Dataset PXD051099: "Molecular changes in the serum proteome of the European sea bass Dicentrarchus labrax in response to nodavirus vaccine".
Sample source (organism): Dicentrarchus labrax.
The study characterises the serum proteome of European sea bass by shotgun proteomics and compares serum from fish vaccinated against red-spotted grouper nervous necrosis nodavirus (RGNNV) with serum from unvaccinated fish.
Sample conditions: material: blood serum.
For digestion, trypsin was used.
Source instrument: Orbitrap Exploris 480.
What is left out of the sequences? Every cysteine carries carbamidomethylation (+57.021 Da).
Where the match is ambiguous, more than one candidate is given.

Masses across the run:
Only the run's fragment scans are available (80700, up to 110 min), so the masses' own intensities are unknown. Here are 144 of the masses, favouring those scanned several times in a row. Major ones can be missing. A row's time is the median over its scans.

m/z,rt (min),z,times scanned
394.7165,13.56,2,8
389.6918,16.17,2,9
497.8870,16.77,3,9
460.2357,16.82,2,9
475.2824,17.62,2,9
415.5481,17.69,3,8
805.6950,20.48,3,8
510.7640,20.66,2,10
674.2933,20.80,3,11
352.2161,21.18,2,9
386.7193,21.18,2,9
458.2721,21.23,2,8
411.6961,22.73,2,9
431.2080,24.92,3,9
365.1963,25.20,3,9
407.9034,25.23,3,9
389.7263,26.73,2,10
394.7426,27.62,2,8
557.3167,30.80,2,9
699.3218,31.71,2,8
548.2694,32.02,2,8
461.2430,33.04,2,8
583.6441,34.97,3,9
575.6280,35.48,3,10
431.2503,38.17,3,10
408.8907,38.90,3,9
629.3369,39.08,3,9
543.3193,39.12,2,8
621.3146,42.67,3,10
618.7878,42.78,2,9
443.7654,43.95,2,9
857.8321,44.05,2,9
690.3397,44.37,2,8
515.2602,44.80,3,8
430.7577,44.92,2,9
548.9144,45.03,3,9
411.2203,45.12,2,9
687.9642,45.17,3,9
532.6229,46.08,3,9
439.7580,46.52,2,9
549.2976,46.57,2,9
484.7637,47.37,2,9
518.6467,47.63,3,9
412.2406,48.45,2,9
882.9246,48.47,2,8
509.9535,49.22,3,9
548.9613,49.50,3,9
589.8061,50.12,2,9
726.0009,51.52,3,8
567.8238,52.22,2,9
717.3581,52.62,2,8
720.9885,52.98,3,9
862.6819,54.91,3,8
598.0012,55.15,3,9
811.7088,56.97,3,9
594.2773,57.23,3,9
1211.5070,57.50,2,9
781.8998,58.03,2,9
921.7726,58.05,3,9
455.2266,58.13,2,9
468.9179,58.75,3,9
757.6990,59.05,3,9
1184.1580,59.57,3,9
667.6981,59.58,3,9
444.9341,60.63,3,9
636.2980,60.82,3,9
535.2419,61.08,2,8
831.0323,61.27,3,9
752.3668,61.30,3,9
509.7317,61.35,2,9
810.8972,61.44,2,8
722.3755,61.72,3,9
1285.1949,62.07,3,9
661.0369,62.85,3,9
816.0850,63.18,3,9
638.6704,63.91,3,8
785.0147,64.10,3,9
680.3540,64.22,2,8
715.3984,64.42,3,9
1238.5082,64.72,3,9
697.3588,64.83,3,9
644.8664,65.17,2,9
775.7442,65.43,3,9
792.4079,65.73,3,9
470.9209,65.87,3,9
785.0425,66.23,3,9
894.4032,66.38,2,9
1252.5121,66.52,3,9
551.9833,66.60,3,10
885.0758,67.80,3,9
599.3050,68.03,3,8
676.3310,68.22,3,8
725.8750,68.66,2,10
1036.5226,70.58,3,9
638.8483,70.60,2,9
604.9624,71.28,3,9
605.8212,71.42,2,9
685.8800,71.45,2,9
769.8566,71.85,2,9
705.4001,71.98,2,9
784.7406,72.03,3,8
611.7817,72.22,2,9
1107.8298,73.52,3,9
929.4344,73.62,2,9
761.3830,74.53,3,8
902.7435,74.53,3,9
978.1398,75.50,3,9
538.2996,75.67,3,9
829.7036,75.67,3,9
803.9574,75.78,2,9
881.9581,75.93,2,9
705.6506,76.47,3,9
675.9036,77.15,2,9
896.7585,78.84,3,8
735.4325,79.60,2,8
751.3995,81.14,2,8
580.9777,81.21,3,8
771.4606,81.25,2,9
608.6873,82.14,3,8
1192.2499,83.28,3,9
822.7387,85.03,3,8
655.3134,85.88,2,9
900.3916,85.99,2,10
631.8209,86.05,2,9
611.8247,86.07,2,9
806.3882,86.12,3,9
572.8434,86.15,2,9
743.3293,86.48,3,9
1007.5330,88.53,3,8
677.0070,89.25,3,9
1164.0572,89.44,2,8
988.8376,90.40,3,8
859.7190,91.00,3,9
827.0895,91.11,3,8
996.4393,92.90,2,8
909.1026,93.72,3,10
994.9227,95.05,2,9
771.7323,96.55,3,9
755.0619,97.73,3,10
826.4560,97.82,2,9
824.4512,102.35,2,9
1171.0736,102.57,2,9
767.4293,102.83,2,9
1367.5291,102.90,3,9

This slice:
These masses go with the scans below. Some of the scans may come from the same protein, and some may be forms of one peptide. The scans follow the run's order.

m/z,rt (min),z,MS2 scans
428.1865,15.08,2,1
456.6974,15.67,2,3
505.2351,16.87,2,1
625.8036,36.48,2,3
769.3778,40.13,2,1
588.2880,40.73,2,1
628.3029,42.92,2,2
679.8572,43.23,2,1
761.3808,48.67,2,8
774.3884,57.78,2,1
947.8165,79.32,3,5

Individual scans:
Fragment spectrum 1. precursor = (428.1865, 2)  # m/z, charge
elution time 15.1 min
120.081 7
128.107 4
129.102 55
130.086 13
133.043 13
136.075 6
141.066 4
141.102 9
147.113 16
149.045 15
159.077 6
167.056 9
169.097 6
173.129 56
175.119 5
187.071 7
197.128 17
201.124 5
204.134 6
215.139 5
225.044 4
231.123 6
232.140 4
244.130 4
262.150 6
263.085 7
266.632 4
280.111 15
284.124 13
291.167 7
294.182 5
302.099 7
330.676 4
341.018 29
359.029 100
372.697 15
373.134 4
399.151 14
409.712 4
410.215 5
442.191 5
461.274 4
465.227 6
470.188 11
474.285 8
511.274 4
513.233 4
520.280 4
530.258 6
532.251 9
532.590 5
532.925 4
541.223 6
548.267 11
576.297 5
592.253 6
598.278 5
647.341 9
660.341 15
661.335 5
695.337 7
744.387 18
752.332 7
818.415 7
Peak labels: 147.113 y1+; 204.134 y2+; 291.167 y3+; 548.267 y5+; 695.337 y6+; 129.102 y1-H2O+; 130.086 y1-NH3+; 530.258 y5-H2O+; 133.043 a1+; 280.111 a2+; 120.081 imm(F)
Suggested sequence: CFEQSGK
Posterior probability: 85%
Also possible: none

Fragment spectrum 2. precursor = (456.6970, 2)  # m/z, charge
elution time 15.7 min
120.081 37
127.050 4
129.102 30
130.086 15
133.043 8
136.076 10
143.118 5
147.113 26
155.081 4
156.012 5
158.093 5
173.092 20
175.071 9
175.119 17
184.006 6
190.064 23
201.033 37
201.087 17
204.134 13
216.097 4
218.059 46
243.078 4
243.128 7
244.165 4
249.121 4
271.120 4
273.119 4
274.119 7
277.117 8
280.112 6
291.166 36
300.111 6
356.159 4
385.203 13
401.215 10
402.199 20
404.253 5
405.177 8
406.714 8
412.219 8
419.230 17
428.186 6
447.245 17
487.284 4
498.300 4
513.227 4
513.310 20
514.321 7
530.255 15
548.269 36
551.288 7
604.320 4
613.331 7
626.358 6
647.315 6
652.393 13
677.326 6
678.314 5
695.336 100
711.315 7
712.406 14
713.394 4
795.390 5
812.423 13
Against scan 1, the neutral mass is about 57.02 Da heavier. Shared peaks include scan 1's y1+, y2+, y3+, y5+ and y6+.
Peak labels: 147.113 y1+; 204.134 y2+; 291.166 y3+; 548.269 y5+; 695.336 y6+; 428.186 y7++; 218.059 b2+; 129.102 y1-H2O+; 130.086 y1-NH3+; 401.215 y4-H2O+; 402.199 y4-NH3+; 530.255 y5-H2O+; 677.326 y6-H2O+; 678.314 y6-NH3+; 190.064 a2+; 216.097 internal QS; 249.121 internal FE-CO; 273.119 internal QSG; 277.117 internal FE; 405.177 internal FEQ; 120.081 imm(F); 133.043 imm(C(cam))
Suggested sequence: GCFEQSGK
Posterior probability: 99%
Also possible: none

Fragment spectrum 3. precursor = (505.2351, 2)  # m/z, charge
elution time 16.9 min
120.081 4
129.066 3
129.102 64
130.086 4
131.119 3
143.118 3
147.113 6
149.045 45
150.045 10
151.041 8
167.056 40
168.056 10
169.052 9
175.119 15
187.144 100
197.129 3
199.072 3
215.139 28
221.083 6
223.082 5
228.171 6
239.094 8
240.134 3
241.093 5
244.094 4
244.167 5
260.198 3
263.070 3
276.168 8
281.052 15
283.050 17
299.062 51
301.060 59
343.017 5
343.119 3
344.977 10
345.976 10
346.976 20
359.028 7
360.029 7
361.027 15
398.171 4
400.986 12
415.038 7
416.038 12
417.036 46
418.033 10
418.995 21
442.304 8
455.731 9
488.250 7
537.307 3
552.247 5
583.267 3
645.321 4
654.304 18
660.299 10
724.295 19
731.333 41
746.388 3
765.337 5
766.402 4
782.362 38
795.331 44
Peak labels: 175.119 y1+; 276.168 y2+; 552.247 y4+; 724.295 y6+; 795.331 y7+; 398.171 y7++; 215.139 b2+; 488.250 y4-CH4SO+; 660.299 y6-CH4SO+; 731.333 y7-CH4SO+; 197.129 b2-H2O+; 187.144 a2+; 244.094 internal AGD
Suggested sequence: TLAGDM[Oxidation]ETR
Posterior probability: 99%
Also possible: none

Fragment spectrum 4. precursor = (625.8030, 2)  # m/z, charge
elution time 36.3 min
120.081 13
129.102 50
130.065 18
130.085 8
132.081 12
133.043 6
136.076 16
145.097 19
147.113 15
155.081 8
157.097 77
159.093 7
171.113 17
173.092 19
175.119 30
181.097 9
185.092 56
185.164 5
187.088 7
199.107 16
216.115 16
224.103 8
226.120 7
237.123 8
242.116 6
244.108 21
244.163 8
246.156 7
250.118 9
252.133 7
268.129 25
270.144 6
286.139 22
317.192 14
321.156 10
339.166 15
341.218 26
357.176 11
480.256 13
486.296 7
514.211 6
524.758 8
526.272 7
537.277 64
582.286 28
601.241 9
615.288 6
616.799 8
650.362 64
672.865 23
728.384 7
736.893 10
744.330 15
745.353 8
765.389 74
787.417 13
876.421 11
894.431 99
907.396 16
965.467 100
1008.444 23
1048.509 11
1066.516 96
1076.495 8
Peak labels: 175.119 y1+; 246.156 y2+; 317.192 y3+; 480.256 y4+; 537.277 y5+; 650.362 y6+; 765.389 y7+; 894.431 y8+; 965.467 y9+; 1066.516 y10+; 582.286 y11++; 185.092 b2+; 286.139 b3+; 357.176 b4+; 601.241 b6+; 1076.495 b11+; 876.421 y8-H2O+; 1048.509 y10-H2O+; 524.758 y10-H2O++; 268.129 b3-H2O+; 339.166 b4-H2O+; 157.097 a2+; 616.799 parent-H2O++; 145.097 internal TA-CO; 155.081 internal TA-H2O; 171.113 internal LG; 173.092 internal TA; 181.097 internal PT-H2O; 199.107 internal PT; 252.133 internal PTA-H2O; 270.144 internal PTA; 514.211 internal PTAED; 136.076 imm(Y)
Suggested sequence: SPTAEDLGYAAR
Posterior probability: 99%
Also possible: none

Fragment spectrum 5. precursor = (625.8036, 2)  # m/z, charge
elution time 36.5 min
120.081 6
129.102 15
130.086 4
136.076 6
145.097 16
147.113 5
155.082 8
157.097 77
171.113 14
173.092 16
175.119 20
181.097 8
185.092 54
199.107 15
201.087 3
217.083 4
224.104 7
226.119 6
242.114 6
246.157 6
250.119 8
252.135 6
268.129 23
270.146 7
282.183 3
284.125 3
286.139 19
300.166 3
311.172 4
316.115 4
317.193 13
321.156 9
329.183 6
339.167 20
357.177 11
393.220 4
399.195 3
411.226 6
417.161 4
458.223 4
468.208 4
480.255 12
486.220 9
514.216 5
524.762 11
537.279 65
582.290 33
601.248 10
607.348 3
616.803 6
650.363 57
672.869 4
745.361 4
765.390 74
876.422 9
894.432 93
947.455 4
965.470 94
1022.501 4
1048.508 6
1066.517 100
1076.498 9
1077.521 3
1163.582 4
Same precursor as scan 4 and at about the same time. The peaks in common include that scan's y4+, y5+, y6+, y7+, y8+, y9+, y10+ and y11++.
Peak labels: 175.119 y1+; 246.157 y2+; 317.193 y3+; 480.255 y4+; 537.279 y5+; 650.363 y6+; 765.390 y7+; 894.432 y8+; 965.470 y9+; 1066.517 y10+; 582.290 y11++; 185.092 b2+; 286.139 b3+; 357.177 b4+; 486.220 b5+; 601.248 b6+; 1076.498 b11+; 300.166 y3-NH3+; 876.422 y8-H2O+; 947.455 y9-H2O+; 1048.508 y10-H2O+; 524.762 y10-H2O++; 268.129 b3-H2O+; 339.167 b4-H2O+; 468.208 b5-H2O+; 157.097 a2+; 329.183 a4+; 458.223 a5+; 616.803 parent-H2O++; 145.097 internal TA-CO; 155.082 internal TA-H2O; 171.113 internal LG; 173.092 internal TA; 181.097 internal PT-H2O; 199.107 internal PT; 201.087 internal AE; 252.135 internal PTA-H2O; 270.146 internal PTA; 316.115 internal AED; 417.161 internal TAED; 514.216 internal PTAED; 136.076 imm(Y)
Suggested sequence: SPTAEDLGYAAR
Posterior probability: 99%
Also possible: none

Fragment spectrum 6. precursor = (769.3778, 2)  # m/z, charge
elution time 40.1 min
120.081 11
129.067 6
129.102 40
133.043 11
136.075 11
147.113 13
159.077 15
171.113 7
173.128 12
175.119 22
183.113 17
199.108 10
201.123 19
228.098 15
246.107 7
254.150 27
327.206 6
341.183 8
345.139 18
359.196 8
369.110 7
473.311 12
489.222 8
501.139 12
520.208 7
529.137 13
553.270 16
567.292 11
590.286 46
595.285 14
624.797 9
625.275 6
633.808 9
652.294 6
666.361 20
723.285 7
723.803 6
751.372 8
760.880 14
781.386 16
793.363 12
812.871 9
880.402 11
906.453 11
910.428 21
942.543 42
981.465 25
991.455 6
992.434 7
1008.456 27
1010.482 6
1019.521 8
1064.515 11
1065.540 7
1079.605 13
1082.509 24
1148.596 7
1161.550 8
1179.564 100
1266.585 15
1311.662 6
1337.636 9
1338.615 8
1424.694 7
Peak labels: none made
Suggested sequence: not identified

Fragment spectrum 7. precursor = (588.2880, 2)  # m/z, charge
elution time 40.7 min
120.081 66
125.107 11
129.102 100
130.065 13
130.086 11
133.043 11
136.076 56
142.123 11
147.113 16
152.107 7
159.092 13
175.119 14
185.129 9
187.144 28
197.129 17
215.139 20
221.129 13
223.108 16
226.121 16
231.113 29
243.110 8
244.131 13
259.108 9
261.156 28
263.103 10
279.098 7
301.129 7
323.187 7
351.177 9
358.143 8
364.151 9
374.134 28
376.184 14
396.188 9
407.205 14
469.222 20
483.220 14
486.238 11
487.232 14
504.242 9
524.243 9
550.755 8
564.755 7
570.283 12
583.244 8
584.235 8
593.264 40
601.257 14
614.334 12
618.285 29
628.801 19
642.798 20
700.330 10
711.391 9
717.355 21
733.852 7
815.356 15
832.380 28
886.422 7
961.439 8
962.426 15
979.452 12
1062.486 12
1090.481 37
Peak labels: 147.113 y1+; 261.156 y2+; 376.184 y3+; 504.242 y4+; 618.285 y5+; 717.355 y6+; 832.380 y7+; 979.452 y8+; 1062.486 y9+; 197.129 b2+; 129.102 y1-H2O+; 130.086 y1-NH3+; 244.131 y2-NH3+; 601.257 y5-NH3+; 700.330 y6-NH3+; 815.356 y7-NH3+; 961.439 y8-H2O+; 962.426 y8-NH3+; 120.081 imm(F)
Suggested sequence: LT[Dehydrated]FDVNQDNK
Posterior probability: 85%
Also possible: none

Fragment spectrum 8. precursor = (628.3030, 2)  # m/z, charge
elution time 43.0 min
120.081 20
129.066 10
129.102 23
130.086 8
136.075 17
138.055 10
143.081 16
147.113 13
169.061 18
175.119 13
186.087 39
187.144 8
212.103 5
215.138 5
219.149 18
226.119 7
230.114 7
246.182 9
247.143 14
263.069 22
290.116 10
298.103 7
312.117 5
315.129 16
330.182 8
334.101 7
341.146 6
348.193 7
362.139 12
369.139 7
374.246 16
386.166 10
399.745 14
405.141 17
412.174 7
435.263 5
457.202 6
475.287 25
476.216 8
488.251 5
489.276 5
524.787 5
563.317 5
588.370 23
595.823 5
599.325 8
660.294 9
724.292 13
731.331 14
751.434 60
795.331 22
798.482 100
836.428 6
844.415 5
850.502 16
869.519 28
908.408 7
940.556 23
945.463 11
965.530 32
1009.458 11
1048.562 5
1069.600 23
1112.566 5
Compared with scan 3, this peptide measures about 246.14 Da heavier. Recurring here: scan 3's y1+, y6+ and y7+.
Peak labels: 175.119 y1+; 724.292 y6+; 795.331 y7+; 908.408 y8+; 1009.458 y9+; 247.143 b2+; 348.193 b3+; 660.294 y6-CH4SO+; 731.331 y7-CH4SO+; 844.415 y8-CH4SO+; 945.463 y9-CH4SO+; 330.182 b3-H2O+; 219.149 a2+; 120.081 imm(F)
Suggested sequence: VFTLAGDM[Oxidation]ETR
Posterior probability: 85%
Also possible: none

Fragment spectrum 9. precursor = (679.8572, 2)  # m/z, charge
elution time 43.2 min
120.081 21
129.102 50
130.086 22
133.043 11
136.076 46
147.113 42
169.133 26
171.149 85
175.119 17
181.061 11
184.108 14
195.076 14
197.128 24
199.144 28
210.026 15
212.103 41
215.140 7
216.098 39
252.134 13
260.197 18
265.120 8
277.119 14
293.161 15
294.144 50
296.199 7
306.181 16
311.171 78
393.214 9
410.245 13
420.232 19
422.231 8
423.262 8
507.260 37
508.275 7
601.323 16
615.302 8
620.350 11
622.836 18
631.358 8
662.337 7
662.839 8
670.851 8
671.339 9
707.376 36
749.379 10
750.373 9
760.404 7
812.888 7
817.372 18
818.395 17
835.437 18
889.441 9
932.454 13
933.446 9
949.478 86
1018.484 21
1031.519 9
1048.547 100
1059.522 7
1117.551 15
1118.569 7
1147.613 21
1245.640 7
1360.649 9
Peak labels: 147.113 y1+; 260.197 y2+; 420.232 y3+; 507.260 y4+; 620.350 y5+; 707.376 y6+; 835.437 y7+; 949.478 y8+; 1048.547 y9+; 1147.613 y10+; 622.836 y11++; 212.103 b2+; 311.171 b3+; 129.102 y1-H2O+; 130.086 y1-NH3+; 932.454 y8-NH3+; 1031.519 y9-NH3+; 195.076 b2-NH3+; 293.161 b3-H2O+; 294.144 b3-NH3+; 393.214 b4-NH3+; 184.108 a2+; 670.851 parent-H2O++; 671.339 parent-NH3++; 169.133 internal PV-CO; 171.149 internal VV-CO; 197.128 internal PV; 199.144 internal VV; 216.098 internal QS; 296.199 internal PVV; 133.043 imm(C(cam))
Suggested sequence: NPVVNQSLSCLK
Posterior probability: 99%
Also possible: none

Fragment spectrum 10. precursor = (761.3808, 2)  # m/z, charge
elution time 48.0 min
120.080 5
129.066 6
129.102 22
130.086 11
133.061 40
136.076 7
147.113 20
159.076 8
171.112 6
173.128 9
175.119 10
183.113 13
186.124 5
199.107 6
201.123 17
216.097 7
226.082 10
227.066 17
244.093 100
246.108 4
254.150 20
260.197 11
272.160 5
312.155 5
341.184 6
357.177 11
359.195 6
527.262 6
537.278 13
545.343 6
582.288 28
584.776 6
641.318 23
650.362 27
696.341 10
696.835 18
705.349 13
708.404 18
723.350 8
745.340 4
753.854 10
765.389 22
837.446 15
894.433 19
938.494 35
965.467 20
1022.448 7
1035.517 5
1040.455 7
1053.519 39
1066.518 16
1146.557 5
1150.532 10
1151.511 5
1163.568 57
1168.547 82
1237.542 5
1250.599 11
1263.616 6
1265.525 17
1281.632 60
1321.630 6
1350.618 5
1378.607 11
Against scan 5, this peptide measures about 271.15 Da heavier. The peaks in common include scan 5's y1+, y5+, y6+, y7+, y8+, y9+, y10+ and y11++.
Peak labels: 175.119 y1+; 537.278 y5+; 650.362 y6+; 765.389 y7+; 894.433 y8+; 965.467 y9+; 1066.518 y10+; 1163.568 y11+; 582.288 y11++; 1250.599 y12+; 1321.630 y13+; 201.123 b2+; 272.160 b3+; 359.195 b4+; 183.113 b2-H2O+; 254.150 b3-H2O+; 341.184 b4-H2O+; 173.128 a2+; 246.108 internal SAS; 357.177 internal ASPT; 136.076 imm(Y)
Suggested sequence: LSASPTAEDLGYAAR
Posterior probability: 99%
Also possible: none

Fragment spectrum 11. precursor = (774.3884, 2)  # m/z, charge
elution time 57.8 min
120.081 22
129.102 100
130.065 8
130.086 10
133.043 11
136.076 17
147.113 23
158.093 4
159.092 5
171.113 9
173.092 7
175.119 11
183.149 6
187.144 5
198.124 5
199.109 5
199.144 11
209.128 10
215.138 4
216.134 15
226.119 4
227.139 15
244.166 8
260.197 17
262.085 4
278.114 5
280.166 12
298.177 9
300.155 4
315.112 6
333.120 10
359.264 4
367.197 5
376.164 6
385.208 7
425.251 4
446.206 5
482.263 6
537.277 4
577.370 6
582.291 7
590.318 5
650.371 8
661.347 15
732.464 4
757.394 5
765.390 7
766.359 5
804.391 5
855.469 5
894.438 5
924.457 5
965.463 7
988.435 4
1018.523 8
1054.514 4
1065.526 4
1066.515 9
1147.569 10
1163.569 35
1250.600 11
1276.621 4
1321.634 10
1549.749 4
Relative to scan 10, this peptide measures about 26.02 Da heavier. Recurring here: that scan's y7+, y8+, y9+, y10+, y11+, y11++, y12+ and y13+. Shifted by that mass: scan 10's b2+ to 227.139, b3+ to 298.177, b4+ to 385.208.
Peak labels: 175.119 y1+; 537.277 y5+; 765.390 y7+; 894.438 y8+; 965.463 y9+; 1066.515 y10+; 1163.569 y11+; 582.291 y11++; 1250.600 y12+; 1321.634 y13+; 227.139 b2+; 298.177 b3+; 385.208 b4+; 482.263 b5+; 158.093 y1-NH3+; 209.128 b2-H2O+; 280.166 b3-H2O+; 367.197 b4-H2O+; 199.144 a2+; 136.076 imm(Y)
Suggested sequence: [Delta:H(2)C(2)]-LSASPTAEDLGYAAR
Posterior probability: 80%
Also possible: none

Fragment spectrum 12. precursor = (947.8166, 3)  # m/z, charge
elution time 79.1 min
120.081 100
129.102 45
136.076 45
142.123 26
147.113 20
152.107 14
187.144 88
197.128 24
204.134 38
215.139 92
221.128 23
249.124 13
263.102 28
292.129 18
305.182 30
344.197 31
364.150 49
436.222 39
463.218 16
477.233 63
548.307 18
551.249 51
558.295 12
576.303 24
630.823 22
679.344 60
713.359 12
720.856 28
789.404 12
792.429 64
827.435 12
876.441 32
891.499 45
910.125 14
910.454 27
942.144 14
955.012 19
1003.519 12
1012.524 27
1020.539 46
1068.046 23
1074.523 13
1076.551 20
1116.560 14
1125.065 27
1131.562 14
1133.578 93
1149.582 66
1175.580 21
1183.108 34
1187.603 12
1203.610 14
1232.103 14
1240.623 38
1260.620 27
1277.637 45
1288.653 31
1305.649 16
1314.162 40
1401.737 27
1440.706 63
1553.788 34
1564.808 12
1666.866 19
Peak labels: 147.113 y1+; 204.134 y2+; 305.182 y3+; 436.222 y4+; 551.249 y5+; 679.344 y6+; 792.429 y7+; 891.499 y8+; 1020.539 y9+; 1149.582 y10+; 1277.637 y11+; 1440.706 y12+; 720.856 y12++; 1553.788 y13+; 1666.866 y14+; 955.012 y16++; 1012.524 y17++; 1076.551 y18++; 1133.578 y19++; 1183.108 y20++; 1240.623 y21++; 1314.162 y22++; 876.441 y22+++; 910.125 y23+++; 215.139 b2+; 477.233 b4+; 576.303 b5+; 1175.580 b10+; 1288.653 b11+; 1401.737 b12+; 1564.808 b13+; 1203.610 b20++; 129.102 y1-H2O+; 1003.519 y9-NH3+; 1131.562 y10-H2O+; 1260.620 y11-NH3+; 1068.046 y18-NH3++; 1125.065 y19-NH3++; 1232.103 y21-NH3++; 1305.649 y22-NH3++; 197.128 b2-H2O+; 344.197 b3-H2O+; 558.295 b5-H2O+; 187.144 a2+; 548.307 a5+; 942.144 parent-NH3+++; 221.128 internal TF-CO; 249.124 internal TF; 263.102 internal FD; 292.129 internal YQ; 364.150 internal TFD; 463.218 internal TFDV; 120.081 imm(F); 136.076 imm(Y); 910.454 y23+++ isotope
Suggested sequence: LTFDVNQDNKLLYQEEVLKDMTGK
Posterior probability: 99%
Also possible: none

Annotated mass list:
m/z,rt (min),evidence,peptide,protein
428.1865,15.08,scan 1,CFEQSGK,Alpha-2-macroglobulin (A0A8P4G730)
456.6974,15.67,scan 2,GCFEQSGK,Alpha-2-macroglobulin (A0A8P4G730)
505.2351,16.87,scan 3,TLAGDM[Oxidation]ETR,Alpha-2-macroglobulin (A0A8P4G730)
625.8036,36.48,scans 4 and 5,SPTAEDLGYAAR,Alpha-2-macroglobulin (A0A8P4G730)
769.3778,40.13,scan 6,unknown,-
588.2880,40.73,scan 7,LT[Dehydrated]FDVNQDNK,Alpha-2-macroglobulin (A0A8P4G730)
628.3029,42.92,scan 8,VFTLAGDM[Oxidation]ETR,Alpha-2-macroglobulin (A0A8P4G730)
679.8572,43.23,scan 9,NPVVNQSLSCLK,Alpha-2-macroglobulin (A0A8P4G730)
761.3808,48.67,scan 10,LSASPTAEDLGYAAR,Alpha-2-macroglobulin (A0A8P4G730)
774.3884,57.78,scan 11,[Delta:H(2)C(2)]-LSASPTAEDLGYAAR (uncertain),"Alpha-2-macroglobulin (A0A8P4G730), if the peptide is right"
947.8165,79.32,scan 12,LTFDVNQDNKLLYQEEVLKDMTGK,Alpha-2-macroglobulin (A0A8P4G730)

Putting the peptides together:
- Scans 1, 2, 3, 4, 5, 7, 8, 9, 10 and 12: 9 peptides of Alpha-2-macroglobulin (LOC127362165, A0A8P4G730). These scans cover residues 1088-1095, 1128-1139, 1157-1167, 1211-1225 and 1278-1301 of its 1460 residues. Scan 11 may belong here too.